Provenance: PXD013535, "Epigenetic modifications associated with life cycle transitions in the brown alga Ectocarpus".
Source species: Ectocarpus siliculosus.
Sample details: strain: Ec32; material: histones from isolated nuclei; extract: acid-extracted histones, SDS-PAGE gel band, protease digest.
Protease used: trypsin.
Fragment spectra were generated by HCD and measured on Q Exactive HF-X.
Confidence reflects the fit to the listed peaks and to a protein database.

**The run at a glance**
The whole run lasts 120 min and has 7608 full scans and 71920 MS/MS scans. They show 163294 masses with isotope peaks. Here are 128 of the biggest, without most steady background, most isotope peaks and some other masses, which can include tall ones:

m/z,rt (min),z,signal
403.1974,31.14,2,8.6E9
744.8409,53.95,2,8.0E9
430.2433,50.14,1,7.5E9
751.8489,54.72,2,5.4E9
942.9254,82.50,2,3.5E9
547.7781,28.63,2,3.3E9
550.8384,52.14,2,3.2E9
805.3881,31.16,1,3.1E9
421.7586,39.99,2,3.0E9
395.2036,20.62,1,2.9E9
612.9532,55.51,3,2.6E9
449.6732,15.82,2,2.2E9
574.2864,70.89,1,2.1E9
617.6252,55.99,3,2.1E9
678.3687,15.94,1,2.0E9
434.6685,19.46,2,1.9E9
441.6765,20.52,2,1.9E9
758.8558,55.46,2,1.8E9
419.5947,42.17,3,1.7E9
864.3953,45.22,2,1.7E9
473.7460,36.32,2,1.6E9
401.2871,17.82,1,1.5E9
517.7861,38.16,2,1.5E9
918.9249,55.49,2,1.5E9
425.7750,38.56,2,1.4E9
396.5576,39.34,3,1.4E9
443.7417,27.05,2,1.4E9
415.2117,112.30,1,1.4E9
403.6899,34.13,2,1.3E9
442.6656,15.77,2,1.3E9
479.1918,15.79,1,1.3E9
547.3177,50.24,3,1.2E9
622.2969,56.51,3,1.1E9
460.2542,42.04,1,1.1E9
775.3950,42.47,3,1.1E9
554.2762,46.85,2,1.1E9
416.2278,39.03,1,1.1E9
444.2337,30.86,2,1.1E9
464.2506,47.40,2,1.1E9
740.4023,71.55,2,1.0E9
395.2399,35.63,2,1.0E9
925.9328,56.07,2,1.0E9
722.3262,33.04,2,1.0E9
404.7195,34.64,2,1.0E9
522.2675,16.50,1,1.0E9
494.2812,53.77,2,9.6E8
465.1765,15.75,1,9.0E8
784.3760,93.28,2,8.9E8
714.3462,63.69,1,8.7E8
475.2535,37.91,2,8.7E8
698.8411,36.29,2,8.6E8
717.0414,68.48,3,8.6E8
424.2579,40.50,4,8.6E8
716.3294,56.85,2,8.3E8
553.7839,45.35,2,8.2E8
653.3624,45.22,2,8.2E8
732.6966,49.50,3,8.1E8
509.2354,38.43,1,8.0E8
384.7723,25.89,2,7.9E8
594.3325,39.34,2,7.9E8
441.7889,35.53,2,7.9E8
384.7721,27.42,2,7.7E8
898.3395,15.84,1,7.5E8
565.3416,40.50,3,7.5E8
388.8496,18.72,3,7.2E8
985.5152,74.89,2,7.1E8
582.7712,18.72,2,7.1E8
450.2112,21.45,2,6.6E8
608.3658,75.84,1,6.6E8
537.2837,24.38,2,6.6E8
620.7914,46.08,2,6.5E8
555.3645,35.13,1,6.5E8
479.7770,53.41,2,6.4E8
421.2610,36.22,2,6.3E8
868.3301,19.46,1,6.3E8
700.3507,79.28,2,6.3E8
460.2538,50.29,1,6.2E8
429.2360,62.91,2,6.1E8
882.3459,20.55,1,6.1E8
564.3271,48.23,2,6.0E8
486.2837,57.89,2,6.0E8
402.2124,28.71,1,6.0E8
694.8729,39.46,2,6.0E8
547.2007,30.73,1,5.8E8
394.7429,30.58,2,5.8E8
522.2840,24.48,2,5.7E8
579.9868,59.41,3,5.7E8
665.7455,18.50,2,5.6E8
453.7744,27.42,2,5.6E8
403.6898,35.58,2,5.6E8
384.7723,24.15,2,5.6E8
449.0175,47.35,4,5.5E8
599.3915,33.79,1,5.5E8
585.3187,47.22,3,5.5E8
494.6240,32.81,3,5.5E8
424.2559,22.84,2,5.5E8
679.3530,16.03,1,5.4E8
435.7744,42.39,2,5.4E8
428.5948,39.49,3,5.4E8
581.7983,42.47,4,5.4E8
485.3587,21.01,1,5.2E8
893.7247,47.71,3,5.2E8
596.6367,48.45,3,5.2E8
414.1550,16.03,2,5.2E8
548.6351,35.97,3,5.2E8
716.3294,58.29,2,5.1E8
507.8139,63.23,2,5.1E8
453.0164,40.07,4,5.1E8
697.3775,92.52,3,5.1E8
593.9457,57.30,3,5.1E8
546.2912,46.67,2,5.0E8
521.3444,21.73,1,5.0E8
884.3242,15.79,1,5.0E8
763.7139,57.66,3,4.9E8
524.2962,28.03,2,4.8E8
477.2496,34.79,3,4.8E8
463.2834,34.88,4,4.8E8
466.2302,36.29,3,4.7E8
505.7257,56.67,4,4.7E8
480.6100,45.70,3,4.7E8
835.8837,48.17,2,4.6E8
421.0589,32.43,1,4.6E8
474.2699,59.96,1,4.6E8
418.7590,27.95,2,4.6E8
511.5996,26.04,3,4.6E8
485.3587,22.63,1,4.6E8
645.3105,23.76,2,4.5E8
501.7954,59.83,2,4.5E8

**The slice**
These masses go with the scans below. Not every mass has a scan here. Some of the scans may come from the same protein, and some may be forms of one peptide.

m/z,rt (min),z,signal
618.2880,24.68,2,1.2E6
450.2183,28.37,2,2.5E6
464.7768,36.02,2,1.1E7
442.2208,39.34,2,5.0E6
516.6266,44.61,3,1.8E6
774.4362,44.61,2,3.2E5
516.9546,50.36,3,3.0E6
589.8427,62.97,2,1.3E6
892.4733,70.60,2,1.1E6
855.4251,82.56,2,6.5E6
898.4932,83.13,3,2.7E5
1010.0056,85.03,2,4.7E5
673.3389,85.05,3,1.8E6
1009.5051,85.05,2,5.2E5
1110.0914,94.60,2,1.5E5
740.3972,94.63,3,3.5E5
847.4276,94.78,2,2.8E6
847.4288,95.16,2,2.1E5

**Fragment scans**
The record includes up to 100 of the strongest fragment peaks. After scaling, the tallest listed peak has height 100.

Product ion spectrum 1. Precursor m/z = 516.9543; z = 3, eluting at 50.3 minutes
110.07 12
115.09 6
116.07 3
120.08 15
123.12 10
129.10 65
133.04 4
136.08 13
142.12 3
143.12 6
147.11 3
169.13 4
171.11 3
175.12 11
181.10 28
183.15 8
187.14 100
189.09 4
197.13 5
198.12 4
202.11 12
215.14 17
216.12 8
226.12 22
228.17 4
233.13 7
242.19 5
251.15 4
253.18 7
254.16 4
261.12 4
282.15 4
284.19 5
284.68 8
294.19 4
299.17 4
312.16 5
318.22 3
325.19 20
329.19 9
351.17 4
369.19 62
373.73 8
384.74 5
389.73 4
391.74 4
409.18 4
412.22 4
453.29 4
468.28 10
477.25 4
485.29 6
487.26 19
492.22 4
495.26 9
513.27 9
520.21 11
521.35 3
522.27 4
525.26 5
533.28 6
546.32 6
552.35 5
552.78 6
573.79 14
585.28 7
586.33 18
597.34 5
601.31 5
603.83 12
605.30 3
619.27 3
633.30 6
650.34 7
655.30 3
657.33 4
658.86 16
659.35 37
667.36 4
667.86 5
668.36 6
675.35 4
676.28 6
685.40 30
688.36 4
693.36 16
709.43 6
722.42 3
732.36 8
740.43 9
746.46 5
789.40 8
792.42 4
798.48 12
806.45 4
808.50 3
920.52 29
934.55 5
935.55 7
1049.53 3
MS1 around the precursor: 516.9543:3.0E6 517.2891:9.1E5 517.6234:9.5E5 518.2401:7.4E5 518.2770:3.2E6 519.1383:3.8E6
Proposed sequence: TLQN[Deamidated]GVHIVVGTPGR
Conf.: 98%
Peak annotations: imm(H) 110.07 | y1 175.12 | a2 187.14 | b2-H2O 197.13 | b2 215.14 | y3-NH3 312.16 | b3-H2O 325.19 | y3 329.19 | int(N[Deamidated]GVH) 409.18 | y9++ 468.28 | y5 487.26 | y11++ 546.32 | y6 586.33 | y12++ 603.83 | y13-H2O++ 658.86 | b13++ 659.35 | y13++ 667.86 | y7-NH3 668.36 | y7 685.40 | y8 798.48 | y9 935.55

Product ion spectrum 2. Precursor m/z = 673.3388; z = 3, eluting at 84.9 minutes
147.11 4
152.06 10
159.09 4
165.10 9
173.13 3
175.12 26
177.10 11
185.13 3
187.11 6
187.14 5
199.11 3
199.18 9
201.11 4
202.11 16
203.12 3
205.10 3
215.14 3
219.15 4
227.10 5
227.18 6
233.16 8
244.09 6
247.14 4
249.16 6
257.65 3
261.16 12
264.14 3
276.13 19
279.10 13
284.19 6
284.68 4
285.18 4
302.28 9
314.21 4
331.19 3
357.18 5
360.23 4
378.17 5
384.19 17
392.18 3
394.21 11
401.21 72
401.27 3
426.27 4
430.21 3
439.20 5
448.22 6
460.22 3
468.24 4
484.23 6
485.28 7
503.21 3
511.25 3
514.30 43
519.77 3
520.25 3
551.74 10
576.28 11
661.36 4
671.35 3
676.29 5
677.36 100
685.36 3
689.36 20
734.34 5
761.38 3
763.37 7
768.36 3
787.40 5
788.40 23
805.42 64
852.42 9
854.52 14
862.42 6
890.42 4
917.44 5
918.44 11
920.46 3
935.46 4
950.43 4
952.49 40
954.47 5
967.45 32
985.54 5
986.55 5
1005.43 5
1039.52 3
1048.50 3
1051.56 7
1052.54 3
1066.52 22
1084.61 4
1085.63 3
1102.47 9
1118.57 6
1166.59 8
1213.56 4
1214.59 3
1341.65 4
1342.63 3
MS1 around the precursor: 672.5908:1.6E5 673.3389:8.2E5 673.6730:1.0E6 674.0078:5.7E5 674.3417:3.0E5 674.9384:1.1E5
Proposed sequence: GFKDQIYDVFQYLPER
Conf.: 99%
Peak annotations: y1 175.12 | a2 177.10 | int(PE-CO) 199.11 | y3++ 201.11 | b2 205.10 | int(VF-CO) 219.15 | int(PE) 227.10 | int(DQ) 244.09 | int(VF) 247.14 | y4++ 257.65 | int(FQ) 276.13 | int(YD) 279.10 | int(DQI) 357.18 | int(YDV) 378.17 | y3-NH3 384.19 | int(IYD) 392.18 | y6-H2O++ 394.21 | y3 401.21 | b4-H2O 430.21 | int(FQY) 439.20 | b4 448.22 | y7-NH3++ 468.24 | b8++ 484.23 | y4 514.30 | b5 576.28 | a6 661.36 | b6-H2O 671.35 | y5 677.36 | b6 689.36 | y6-NH3 788.40 | y6 805.42 | b7 852.42 | y7-NH3 935.46 | b8-NH3 950.43 | y7 952.49 | b8 967.45 | b9-H2O 1048.50 | y8 1051.56 | b9 1066.52 | y9 1166.59 | b11 1341.65

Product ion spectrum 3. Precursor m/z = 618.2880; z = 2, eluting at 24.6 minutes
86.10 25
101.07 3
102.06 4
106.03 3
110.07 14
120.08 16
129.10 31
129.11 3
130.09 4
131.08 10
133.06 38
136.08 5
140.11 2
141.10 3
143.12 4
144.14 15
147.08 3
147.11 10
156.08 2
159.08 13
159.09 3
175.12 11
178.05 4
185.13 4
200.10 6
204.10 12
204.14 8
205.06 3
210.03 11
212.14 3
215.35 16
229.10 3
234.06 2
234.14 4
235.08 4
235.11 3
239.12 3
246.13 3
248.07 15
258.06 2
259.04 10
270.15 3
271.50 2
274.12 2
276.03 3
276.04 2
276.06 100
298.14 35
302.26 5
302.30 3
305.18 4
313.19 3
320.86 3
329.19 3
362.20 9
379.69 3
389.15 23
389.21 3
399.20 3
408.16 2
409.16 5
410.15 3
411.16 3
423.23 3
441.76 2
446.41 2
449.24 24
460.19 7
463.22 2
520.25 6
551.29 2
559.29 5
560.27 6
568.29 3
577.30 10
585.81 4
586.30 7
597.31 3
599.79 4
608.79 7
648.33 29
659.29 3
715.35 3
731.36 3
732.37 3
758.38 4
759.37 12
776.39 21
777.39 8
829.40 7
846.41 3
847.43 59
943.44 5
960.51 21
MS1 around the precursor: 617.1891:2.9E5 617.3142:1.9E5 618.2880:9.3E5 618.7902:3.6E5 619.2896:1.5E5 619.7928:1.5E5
Proposed sequence: DC[Carbamidomethyl]IAQAQSGTGK
Conf.: 99%
Peak annotations: imm(L/I) 86.10 | imm(Q) 101.07 | y1-H2O 129.10 | y1-NH3 130.09 | int(GT-CO) 131.08 | y1 147.11 | int(GT) 159.08 | int(IA) 185.13 | int(AQ) 200.10 | y2 204.14 | int(C[Carbamidomethyl]I-CO) 246.13 | a2 248.07 | b2-H2O 258.06 | int(C[Carbamidomethyl]I) 274.12 | b2 276.06 | y3 305.18 | y4 362.20 | y8-H2O++ 379.69 | b3 389.15 | int(AQAQ) 399.20 | y5 449.24 | b4 460.19 | y6-H2O 559.29 | y6-NH3 560.27 | y6 577.30 | y7 648.33 | b6 659.29 | y8-H2O 758.38 | y8-NH3 759.37 | y8 776.39 | y9 847.43 | y10 960.51

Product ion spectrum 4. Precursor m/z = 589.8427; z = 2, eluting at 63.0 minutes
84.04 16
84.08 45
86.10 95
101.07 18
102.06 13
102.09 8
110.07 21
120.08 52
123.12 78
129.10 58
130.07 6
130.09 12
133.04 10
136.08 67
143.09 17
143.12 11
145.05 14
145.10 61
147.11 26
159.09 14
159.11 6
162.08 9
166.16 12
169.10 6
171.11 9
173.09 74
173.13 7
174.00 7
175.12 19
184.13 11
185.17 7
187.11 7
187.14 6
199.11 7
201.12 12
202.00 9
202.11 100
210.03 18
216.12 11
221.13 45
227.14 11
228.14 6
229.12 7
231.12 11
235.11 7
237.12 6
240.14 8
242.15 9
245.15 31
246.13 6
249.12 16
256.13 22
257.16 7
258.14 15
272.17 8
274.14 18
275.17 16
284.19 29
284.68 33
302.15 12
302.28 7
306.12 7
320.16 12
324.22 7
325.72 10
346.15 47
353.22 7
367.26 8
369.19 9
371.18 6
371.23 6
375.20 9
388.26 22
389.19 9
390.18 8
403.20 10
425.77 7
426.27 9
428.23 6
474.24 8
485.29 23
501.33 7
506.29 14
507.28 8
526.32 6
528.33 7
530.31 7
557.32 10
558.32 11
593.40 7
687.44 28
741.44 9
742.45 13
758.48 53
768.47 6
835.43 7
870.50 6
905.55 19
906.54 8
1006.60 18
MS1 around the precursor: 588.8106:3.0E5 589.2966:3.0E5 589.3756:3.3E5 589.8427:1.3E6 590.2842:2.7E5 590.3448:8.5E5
Proposed sequence: TATFAVSILQK
Conf.: 99%
Peak annotations: imm(Q-NH3) 84.04 | imm(K-NH3) 84.08 | imm(L/I) 86.10 | imm(Q) 101.07 | imm(F) 120.08 | y1-H2O 129.10 | y1-NH3 130.09 | a2 145.10 | y1 147.11 | b2 173.09 | b3-H2O 256.13 | y2-H2O 257.16 | y2-NH3 258.14 | b3 274.14 | y2 275.17 | int(ATF-H2O) 302.15 | int(ATF) 320.16 | y3-NH3 371.23 | y3 388.26 | b4-H2O 403.20 | b5-H2O 474.24 | y4 501.33 | y10-H2O++ 530.31 | y6 687.44 | y7 758.48 | y8 905.55 | y9 1006.60

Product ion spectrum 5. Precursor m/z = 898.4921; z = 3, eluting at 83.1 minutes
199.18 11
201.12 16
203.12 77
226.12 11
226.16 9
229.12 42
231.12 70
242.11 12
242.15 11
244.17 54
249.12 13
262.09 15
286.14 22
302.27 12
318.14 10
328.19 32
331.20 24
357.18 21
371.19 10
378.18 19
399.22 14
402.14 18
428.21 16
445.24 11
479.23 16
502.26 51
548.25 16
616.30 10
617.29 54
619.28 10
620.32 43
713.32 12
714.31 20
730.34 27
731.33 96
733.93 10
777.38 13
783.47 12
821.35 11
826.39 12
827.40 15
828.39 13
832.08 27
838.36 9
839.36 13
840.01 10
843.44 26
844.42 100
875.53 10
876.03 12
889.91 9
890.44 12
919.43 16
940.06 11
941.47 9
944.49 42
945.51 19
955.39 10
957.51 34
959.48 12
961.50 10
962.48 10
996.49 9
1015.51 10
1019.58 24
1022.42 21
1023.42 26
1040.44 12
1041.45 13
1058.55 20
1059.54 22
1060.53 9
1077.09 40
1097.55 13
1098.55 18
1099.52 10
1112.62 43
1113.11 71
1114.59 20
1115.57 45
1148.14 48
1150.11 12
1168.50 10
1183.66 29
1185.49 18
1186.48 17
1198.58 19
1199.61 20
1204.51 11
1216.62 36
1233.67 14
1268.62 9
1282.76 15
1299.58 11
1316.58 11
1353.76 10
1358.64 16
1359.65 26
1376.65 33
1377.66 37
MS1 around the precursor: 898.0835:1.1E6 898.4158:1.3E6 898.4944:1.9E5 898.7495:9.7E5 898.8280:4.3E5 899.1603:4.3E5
Proposed sequence: IDVAAADC[Carbamidomethyl]QALVLAPTRELAQQIVK
Conf.: 99%
Peak annotations: a2 201.12 | b2 229.12 | y4++ 244.17 | b3 328.19 | b4 399.22 | y13++ 733.93 | y14++ 783.47 | y15++ 840.01 | y16++ 875.53 | y16++ isotope 876.03 | y18++ 1019.58 | y19++ 1077.09 | y20++ 1112.62 | y21++ 1148.14 | y22++ 1183.66 | y11 1282.76 | y12 1353.76
Looks chimeric with: MVFTSSADGGSYIC[Carbamidomethyl]TGTLLNNGNSPK (3+, m/z 897.75): b2 231.12 | y3 331.20 | b3 378.18 | y4 445.24 | b4 479.23 | y5 502.26 | y6 616.30 | y7 730.34 | b8 839.36 | y8 843.44 | b13 1316.58

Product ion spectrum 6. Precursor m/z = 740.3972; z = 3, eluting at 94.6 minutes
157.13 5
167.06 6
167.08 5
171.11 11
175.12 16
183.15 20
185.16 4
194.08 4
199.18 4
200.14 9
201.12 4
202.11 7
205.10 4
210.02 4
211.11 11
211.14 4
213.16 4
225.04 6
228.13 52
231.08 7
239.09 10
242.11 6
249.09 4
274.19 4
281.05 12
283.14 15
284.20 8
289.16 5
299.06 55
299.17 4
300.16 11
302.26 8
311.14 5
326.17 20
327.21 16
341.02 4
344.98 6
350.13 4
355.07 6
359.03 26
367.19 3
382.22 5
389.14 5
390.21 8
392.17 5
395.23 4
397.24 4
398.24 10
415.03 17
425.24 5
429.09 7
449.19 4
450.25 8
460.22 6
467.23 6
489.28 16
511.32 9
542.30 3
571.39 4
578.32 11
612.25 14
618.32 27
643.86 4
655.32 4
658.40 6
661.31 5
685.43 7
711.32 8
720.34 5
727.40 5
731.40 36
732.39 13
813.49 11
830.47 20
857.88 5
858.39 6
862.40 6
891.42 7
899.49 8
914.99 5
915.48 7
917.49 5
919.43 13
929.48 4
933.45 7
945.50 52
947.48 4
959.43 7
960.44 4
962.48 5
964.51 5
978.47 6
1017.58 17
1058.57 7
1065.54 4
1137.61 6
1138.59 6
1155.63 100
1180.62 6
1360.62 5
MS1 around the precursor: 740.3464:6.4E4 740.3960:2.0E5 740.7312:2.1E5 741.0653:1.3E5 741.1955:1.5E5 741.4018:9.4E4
Proposed sequence: VQVALFSATM[Oxidation]PLDVLEVTNR
Conf.: 99%
Peak annotations: int(VA) 171.11 | y1 175.12 | int(PL-CO) 183.15 | int(VL-CO) 185.16 | a2 200.14 | int(VT) 201.12 | b2-NH3 211.11 | int(PL) 211.14 | int(VL) 213.16 | b2 228.13 | int(TM[Oxidation]-H2O) 231.08 | int(TM[Oxidation]) 249.09 | int(VAL) 284.20 | y2 289.16 | int(QVA) 299.17 | int(PLD) 326.17 | b3 327.21 | y3 390.21 | b4 398.24 | int(PLDV) 425.24 | y4 489.28 | b5 511.32 | y10++ 578.32 | y5 618.32 | y6 731.40 | y7 830.47 | b9-H2O 899.49 | y8 945.50 | y9 1058.57 | y10-H2O 1137.61 | y10-NH3 1138.59 | y10 1155.63

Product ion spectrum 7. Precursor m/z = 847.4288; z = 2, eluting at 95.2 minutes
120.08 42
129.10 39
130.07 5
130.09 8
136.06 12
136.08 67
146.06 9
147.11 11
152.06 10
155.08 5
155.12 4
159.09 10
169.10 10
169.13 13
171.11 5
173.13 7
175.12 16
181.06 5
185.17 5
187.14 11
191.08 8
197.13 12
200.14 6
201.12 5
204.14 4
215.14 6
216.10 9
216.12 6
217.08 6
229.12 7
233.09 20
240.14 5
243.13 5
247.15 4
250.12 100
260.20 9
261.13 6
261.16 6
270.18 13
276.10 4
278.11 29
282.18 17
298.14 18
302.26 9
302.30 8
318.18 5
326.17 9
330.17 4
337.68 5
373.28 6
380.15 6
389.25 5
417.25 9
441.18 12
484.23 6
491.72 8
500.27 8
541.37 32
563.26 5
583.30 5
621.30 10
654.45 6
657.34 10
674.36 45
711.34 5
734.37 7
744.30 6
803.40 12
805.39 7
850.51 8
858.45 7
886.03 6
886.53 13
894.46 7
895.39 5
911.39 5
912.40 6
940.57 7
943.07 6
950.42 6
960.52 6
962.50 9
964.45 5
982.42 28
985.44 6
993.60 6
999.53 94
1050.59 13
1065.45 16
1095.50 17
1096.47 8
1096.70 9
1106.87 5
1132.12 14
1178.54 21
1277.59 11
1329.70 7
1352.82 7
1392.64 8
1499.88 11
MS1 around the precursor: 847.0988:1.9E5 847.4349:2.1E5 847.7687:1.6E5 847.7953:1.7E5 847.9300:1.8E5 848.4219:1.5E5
Proposed sequence: VGLFVLDEADEMLSR
Conf.: 90%
Peak annotations: imm(F) 120.08 | a2 129.10 | y1 175.12 | b3 270.18 | a4 389.25 | b4 417.25 | y8 950.42 | y9 1065.45 | y10 1178.54 | y11 1277.59
Looks chimeric with: NYYDTLATVFGAKGVSAQLPALLK (3+, m/z 847.46): y1 147.11 | y2 260.20 | b2 278.11 | y3 373.28 | b3 441.18 | y5 541.37 | y14 1352.82

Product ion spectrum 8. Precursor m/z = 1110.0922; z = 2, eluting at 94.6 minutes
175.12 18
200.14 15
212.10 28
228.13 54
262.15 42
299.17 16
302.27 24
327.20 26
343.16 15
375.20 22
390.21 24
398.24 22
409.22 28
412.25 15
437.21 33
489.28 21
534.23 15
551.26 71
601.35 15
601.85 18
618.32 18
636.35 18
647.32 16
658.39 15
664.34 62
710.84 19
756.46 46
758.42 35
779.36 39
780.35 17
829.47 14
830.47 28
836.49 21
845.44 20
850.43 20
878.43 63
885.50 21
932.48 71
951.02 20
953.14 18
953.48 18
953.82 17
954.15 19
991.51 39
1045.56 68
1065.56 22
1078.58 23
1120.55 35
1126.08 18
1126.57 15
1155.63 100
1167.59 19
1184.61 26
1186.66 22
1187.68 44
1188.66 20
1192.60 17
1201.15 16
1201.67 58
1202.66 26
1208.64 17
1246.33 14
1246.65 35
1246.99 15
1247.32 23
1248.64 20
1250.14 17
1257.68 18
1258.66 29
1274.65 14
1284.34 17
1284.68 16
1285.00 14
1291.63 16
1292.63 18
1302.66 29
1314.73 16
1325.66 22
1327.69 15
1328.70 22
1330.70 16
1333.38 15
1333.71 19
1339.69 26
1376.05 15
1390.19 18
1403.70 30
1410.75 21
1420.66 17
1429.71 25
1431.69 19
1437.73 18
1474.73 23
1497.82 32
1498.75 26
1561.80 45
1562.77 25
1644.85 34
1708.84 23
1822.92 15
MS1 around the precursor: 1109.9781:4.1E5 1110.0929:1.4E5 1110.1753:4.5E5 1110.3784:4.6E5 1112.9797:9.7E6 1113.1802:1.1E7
The same neutral mass as scan 6, at another charge and at about the same time. The peaks in common include scan 6's b3, b4, y1, y3, y4, y5, y7 and y10.
Proposed sequence: VQVALFSATM[Oxidation]PLDVLEVTNR
Conf.: 99%
Peak annotations: y1 175.12 | a2 200.14 | b2 228.13 | b3 327.20 | y3 390.21 | b4 398.24 | y4 489.28 | y5 618.32 | b6 658.39 | y7 830.47 | y10 1155.63 | b12-NH3 1257.68 | y11-H2O 1284.68 | y11 1302.66 | y12 1403.70 | y13-CH4SO 1410.75 | y14 1561.80 | y15-CH4SO 1644.85 | y15 1708.84

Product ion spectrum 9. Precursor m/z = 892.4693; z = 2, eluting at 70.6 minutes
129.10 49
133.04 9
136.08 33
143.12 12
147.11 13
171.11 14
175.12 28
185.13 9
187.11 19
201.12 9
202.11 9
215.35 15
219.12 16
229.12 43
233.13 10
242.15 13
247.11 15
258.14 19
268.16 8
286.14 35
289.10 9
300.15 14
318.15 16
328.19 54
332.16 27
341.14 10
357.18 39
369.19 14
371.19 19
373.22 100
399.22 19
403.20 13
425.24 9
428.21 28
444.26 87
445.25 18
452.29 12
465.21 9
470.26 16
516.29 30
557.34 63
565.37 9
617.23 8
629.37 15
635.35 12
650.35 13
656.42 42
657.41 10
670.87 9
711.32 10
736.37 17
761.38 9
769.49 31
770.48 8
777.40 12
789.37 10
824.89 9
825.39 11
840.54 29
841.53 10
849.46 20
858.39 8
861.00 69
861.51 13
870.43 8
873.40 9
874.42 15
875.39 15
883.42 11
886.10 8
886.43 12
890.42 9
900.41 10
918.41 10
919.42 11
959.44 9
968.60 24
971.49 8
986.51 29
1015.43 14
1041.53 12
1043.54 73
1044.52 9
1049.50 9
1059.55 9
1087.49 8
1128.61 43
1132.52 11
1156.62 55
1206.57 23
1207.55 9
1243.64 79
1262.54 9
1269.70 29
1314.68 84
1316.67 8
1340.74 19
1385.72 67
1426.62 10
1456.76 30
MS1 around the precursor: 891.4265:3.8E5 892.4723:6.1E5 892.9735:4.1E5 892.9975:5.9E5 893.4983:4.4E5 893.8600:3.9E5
Compared with scan 5, this peptide measures about 909.53 Da lighter. Shared peaks include that scan's b2, b3 and b4. Moved by the same mass: that scan's y11 to 373.22 (y3 here).
Proposed sequence: IDVAAADC[Carbamidomethyl]QALVLAPTR
Conf.: 99%
Peak annotations: imm(C(cam)) 133.04 | y1 175.12 | a2 201.12 | b2 229.12 | int(VAA) 242.15 | int(DVA) 286.14 | b3 328.19 | int(DVAA) 357.18 | y3 373.22 | b4 399.22 | y4 444.26 | b5 470.26 | y5 557.34 | y6 656.42 | y7 769.49 | y8 840.54 | y9 968.60 | y10 1128.61 | y11 1243.64 | y12 1314.68 | y13 1385.72 | y14 1456.76
Looks chimeric with: IAM[Oxidation]LAILGHITAQNFR (2+, m/z 893.00): b2 185.13 | b3 332.16 | b5 516.29 | y6 736.37 | y7 849.46 | y8 986.51 | y9 1043.54 | y10 1156.62 | y11 1269.70 | y12 1340.74

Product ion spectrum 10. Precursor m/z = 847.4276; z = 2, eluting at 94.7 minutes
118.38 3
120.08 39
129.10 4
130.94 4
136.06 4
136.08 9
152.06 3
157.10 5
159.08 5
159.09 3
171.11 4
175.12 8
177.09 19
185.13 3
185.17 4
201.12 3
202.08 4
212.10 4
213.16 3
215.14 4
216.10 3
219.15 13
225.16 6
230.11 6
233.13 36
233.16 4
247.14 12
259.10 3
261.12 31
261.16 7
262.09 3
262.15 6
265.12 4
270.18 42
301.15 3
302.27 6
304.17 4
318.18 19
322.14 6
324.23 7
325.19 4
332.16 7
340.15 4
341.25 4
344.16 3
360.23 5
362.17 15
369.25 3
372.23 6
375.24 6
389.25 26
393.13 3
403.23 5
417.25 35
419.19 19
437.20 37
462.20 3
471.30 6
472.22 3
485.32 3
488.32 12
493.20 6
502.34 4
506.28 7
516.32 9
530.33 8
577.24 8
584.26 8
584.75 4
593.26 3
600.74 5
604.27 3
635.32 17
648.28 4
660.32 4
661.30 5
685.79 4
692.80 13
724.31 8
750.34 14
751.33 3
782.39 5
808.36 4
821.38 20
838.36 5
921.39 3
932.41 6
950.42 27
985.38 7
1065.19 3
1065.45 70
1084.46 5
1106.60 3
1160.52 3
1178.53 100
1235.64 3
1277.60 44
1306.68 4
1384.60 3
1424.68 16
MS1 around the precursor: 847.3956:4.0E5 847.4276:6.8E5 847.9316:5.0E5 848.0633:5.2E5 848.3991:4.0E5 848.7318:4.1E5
Same precursor as scan 7 and at about the same time. The peaks in common include scan 7's b3, b4, y1, y8, y9, y10 and y11.
Proposed sequence: VGLFVLDEADEMLSR
Conf.: 99%
Peak annotations: imm(F) 120.08 | a2 129.10 | b2 157.10 | int(GL) 171.11 | y1 175.12 | int(VL-CO) 185.17 | int(LS) 201.12 | int(VL) 213.16 | int(FV-CO) 219.15 | int(LF-CO) 233.16 | int(FV) 247.14 | int(LF) 261.16 | y2 262.15 | b3 270.18 | int(GLF) 318.18 | int(MLS) 332.16 | int(LFV) 360.23 | y3 375.24 | a4 389.25 | b4 417.25 | a5 488.32 | y4 506.28 | b5 516.32 | y5 635.32 | y6 750.34 | y7 821.38 | y8-H2O 932.41 | y8 950.42 | y9 1065.45 | y10-H2O 1160.52 | y10 1178.53 | y11 1277.60 | y12 1424.68

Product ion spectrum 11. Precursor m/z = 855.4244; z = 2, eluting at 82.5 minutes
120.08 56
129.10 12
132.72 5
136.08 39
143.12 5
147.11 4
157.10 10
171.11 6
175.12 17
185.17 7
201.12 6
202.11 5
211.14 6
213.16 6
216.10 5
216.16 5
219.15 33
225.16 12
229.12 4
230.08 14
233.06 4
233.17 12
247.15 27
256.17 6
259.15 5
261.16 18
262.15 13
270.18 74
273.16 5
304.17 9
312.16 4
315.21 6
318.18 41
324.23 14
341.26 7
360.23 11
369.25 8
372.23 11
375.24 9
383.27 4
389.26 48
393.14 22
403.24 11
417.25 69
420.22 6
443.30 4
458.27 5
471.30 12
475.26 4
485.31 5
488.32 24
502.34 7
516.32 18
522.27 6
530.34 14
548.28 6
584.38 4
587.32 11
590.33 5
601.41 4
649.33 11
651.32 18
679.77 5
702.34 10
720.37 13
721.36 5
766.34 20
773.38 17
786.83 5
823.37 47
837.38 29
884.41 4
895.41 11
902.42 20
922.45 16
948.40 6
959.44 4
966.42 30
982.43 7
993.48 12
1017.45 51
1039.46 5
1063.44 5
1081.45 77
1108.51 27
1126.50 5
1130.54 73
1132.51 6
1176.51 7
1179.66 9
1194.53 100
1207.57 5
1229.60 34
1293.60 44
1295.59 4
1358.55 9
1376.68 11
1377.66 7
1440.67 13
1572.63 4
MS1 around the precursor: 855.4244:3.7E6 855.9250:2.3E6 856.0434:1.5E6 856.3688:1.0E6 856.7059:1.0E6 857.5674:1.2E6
Compared with scan 7, the neutral mass is about 15.99 Da heavier. Recurring here: that scan's b3, b4 and y1. Moved by the same mass: scan 7's y8 to 966.42, y9 to 1081.45, y10 to 1194.53, y11 to 1293.60.
Proposed sequence: VGLFVLDEADEM[Oxidation]LSR
Conf.: 99%
Peak annotations: imm(F) 120.08 | a2 129.10 | b2 157.10 | y1 175.12 | y2 262.15 | b3 270.18 | int(GLF) 318.18 | int(LFV) 360.23 | y3 375.24 | a4 389.26 | b4 417.25 | y4-CH4SO 458.27 | int(FVLD) 475.26 | a5 488.32 | b5 516.32 | y4 522.27 | y5-CH4SO 587.32 | y5 651.32 | y6-CH4SO 702.34 | y6 766.34 | y7-CH4SO 773.38 | y7 837.38 | y8-CH4SO 902.42 | y8-H2O 948.40 | y8 966.42 | y9-CH4SO 1017.45 | y9-H2O 1063.44 | y9 1081.45 | y10-CH4SO 1130.54 | y10 1194.53 | y11-CH4SO 1229.60 | y11 1293.60 | y12-CH4SO 1376.68 | y12 1440.67

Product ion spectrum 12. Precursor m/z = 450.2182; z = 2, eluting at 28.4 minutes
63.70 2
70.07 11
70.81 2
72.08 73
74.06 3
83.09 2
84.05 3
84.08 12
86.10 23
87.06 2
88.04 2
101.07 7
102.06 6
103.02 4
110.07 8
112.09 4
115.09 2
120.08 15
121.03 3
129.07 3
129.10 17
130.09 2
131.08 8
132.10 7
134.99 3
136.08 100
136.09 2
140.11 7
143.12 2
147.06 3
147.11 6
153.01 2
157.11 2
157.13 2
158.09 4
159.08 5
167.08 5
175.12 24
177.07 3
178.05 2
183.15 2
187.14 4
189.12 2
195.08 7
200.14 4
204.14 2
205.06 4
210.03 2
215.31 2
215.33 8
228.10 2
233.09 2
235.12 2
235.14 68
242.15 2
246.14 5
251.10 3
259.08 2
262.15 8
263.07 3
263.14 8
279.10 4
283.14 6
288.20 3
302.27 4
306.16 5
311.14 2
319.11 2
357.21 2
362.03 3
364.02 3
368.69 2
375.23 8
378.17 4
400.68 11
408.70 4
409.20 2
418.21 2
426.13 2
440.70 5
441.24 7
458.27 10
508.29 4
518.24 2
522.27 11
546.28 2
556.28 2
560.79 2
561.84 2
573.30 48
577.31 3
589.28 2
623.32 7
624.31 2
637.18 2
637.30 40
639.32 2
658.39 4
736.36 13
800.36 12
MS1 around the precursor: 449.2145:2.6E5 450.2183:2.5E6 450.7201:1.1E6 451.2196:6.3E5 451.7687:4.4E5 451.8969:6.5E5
Proposed sequence: VYDM[Oxidation]ISR
Conf.: 99%
Peak annotations: imm(V) 72.08 | imm(L/I) 86.10 | imm(D) 88.04 | imm(R-NH3) 112.09 | imm(Y) 136.08 | y1-H2O 157.11 | y1-NH3 158.09 | y1 175.12 | a2 235.14 | int(YD-CO) 251.10 | y2 262.15 | int(DM[Oxidation]) 263.07 | b2 263.14 | int(YD) 279.10 | y6-CH4SO++ 368.69 | y3 375.23 | b3 378.17 | y6++ 400.68 | int(YDM[Oxidation]) 426.13 | y4-CH4SO 458.27 | y4 522.27 | y5-CH4SO 573.30 | y5 637.30 | y6-CH4SO 736.36 | y6 800.36

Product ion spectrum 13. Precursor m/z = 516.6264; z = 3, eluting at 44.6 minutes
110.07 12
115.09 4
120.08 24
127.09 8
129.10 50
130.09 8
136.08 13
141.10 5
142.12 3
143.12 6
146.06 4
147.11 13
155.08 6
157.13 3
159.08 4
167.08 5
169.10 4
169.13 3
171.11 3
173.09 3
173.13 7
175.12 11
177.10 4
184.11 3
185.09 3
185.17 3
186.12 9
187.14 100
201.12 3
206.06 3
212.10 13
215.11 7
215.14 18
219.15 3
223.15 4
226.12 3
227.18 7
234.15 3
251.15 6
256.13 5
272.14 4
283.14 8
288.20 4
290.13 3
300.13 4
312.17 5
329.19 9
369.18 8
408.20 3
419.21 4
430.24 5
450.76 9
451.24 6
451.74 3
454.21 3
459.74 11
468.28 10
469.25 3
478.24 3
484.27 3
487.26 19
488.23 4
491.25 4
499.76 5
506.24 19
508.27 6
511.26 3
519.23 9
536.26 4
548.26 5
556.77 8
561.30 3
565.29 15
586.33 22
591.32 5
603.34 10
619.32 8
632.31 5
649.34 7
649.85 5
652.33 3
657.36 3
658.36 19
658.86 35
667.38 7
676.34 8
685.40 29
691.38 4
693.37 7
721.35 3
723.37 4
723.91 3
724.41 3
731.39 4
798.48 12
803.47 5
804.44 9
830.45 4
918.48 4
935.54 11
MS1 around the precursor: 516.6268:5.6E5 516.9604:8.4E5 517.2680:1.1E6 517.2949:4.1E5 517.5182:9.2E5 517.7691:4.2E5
Relative to scan 1, this peptide measures about 0.98 Da lighter. The peaks in common include that scan's y1, y3, y5, y6, y7, y8, y9 and y9++. Shifted by that mass, divided by the ion's charge: that scan's y12++ to 603.34, y13++ to 667.38.
Proposed sequence: TLQNGVHIVVGTPGR
Conf.: 99%
Peak annotations: imm(H) 110.07 | int(PG-CO) 127.09 | int(PG) 155.08 | int(GT) 159.08 | y1 175.12 | a2 187.14 | y2-NH3 215.11 | b2 215.14 | int(HI-CO) 223.15 | int(HI) 251.15 | int(GTP) 256.13 | y3-NH3 312.17 | y3 329.19 | int(NGVH) 408.20 | y9++ 468.28 | y5-H2O 469.25 | y5 487.26 | y6 586.33 | y12++ 603.34 | y13-H2O++ 658.36 | y13++ 667.38 | y7 685.40 | y14++ 723.91 | y14++ isotope 724.41 | y8 798.48 | y9 935.54

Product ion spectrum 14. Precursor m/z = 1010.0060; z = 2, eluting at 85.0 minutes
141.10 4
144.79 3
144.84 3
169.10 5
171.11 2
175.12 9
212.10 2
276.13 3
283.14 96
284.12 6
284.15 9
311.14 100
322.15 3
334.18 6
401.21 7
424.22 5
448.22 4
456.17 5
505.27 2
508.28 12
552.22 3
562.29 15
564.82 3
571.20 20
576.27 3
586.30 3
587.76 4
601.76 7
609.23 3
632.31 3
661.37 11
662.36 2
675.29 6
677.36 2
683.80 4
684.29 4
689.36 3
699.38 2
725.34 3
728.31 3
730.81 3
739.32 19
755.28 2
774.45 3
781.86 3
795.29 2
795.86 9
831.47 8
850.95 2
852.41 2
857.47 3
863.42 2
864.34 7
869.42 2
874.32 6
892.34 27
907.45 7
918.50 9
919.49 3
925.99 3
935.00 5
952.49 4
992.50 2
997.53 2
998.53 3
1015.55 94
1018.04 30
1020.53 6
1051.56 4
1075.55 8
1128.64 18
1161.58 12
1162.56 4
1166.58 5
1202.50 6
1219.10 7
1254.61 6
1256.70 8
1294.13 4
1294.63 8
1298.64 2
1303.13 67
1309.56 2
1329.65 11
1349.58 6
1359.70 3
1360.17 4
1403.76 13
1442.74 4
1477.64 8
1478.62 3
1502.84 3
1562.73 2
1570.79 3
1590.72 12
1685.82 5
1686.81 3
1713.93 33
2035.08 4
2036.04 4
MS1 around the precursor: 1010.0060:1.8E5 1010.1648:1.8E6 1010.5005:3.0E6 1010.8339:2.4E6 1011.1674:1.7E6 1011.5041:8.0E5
Proposed sequence: GFKDQIYDVFQYLPER isolated at M+1
Conf.: 90%
Peak annotations: y1 175.12 | y3 401.21 | b4 448.22 | b5 576.27 | y5 677.36 | b6 689.36 | b7 852.41 | y14++ 907.45 | y7 952.49 | y8 1051.56 | y9 1166.58 | y10 1329.65 | y11 1442.74 | y12 1570.79 | y13 1685.82

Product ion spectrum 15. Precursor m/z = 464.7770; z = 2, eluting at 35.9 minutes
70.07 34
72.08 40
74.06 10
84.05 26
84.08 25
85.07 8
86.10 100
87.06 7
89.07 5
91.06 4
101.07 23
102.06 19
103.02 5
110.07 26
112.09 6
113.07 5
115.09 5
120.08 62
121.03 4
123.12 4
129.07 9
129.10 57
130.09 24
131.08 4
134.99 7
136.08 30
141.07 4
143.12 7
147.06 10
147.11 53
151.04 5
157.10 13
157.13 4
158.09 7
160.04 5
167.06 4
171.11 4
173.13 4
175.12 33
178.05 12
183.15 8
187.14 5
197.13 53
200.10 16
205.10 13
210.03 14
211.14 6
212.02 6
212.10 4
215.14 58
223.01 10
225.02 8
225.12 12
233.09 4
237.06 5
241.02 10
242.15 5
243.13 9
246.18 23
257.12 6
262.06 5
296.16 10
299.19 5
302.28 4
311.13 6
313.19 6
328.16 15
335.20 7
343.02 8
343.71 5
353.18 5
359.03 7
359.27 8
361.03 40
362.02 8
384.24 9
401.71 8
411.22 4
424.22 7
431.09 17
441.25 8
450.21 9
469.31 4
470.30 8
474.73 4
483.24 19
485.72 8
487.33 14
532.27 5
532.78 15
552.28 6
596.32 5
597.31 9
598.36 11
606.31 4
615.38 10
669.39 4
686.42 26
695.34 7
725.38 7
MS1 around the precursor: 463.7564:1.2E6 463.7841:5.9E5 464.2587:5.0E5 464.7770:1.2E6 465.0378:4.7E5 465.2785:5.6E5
Proposed sequence: ELAQQIVK
Conf.: 99%
Peak annotations: imm(V) 72.08 | imm(E-H2O) 84.05 | imm(K-NH3) 84.08 | imm(L/I) 86.10 | imm(Q) 101.07 | a1 102.06 | y1-H2O 129.10 | y1-NH3 130.09 | y1 147.11 | a2 215.14 | b2-H2O 225.12 | b2 243.13 | y2 246.18 | b3-H2O 296.16 | int(LAQ) 313.19 | int(AQQ) 328.16 | y6-NH3++ 335.20 | y6++ 343.71 | y3 359.27 | b4-H2O 424.22 | int(LAQQ) 441.25 | y4-H2O 469.31 | y4-NH3 470.30 | y4 487.33 | b5-H2O 552.28 | y5-NH3 598.36 | y5 615.38 | y6 686.42

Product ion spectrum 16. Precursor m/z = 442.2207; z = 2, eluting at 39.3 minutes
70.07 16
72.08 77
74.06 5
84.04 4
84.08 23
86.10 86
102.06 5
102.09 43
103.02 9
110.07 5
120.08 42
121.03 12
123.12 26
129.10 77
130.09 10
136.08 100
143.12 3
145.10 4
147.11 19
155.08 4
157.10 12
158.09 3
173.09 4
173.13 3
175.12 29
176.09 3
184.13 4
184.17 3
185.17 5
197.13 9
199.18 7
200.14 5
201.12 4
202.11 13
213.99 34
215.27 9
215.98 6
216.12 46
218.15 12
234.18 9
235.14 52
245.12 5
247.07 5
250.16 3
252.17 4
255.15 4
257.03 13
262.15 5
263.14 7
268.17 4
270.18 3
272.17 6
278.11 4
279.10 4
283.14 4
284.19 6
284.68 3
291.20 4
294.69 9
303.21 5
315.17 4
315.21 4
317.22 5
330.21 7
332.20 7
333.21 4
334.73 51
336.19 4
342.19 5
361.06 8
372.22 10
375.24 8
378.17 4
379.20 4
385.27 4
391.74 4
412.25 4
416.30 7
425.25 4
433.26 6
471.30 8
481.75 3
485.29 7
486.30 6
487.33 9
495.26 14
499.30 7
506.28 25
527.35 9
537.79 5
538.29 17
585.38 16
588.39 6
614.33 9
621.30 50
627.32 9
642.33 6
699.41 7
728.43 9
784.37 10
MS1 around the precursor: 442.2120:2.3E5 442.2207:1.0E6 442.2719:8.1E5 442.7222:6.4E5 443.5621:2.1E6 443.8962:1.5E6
Compared with scan 12, this peptide measures about 16.00 Da lighter. The peaks in common include scan 12's b2, b3, y1, y2 and y3. Shifted by that mass: scan 12's y4 to 506.28, y5 to 621.30, y6 to 784.37.
Proposed sequence: VYDMISR
Conf.: 99%
Peak annotations: imm(V) 72.08 | imm(L/I) 86.10 | imm(Y) 136.08 | y1-NH3 158.09 | y1 175.12 | a2 235.14 | y2 262.15 | b2 263.14 | y3 375.24 | b3 378.17 | y4 506.28 | y5 621.30 | y6 784.37
Looks chimeric with: RGQVGELIVGPAK (3+, m/z 441.93): y1 147.11 | y2 218.15 | y3 315.21 | b3 342.19 | y4 372.22 | y5 471.30 | b6 627.32

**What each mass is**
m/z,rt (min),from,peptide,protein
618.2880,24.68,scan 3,DC[Carbamidomethyl]IAQAQSGTGK,EIF4A
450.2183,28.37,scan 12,VYDM[Oxidation]ISR,EIF4A
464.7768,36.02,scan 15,ELAQQIVK,EIF4A
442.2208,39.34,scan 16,VYDMISR,EIF4A
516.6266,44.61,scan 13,TLQNGVHIVVGTPGR,EIF4A
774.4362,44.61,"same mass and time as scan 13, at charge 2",TLQNGVHIVVGTPGR,EIF4A
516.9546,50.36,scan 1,TLQN[Deamidated]GVHIVVGTPGR,EIF4A
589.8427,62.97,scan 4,TATFAVSILQK,EIF4A
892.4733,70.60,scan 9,IDVAAADC[Carbamidomethyl]QALVLAPTR,EIF4A
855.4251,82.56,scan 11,VGLFVLDEADEM[Oxidation]LSR,EIF4A
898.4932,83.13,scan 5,IDVAAADC[Carbamidomethyl]QALVLAPTRELAQQIVK,EIF4A
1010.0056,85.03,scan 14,GFKDQIYDVFQYLPER isolated at M+1,EIF4A
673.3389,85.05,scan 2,GFKDQIYDVFQYLPER,EIF4A
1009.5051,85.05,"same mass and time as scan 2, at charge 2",GFKDQIYDVFQYLPER,EIF4A
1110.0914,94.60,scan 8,VQVALFSATM[Oxidation]PLDVLEVTNR,EIF4A
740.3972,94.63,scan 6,VQVALFSATM[Oxidation]PLDVLEVTNR,EIF4A
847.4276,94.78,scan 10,VGLFVLDEADEMLSR,EIF4A
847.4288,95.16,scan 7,VGLFVLDEADEMLSR,EIF4A

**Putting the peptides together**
- Scans 1, 2, 3, 4, 5, 6, 7, 8, 9, 10, 11, 12, 13, 14, 15 and 16: 10 peptides of RNA helicase (EIF4A, D7FQL1). These scans cover residues 70-117, 145-166 and 174-224 of its 404 residues.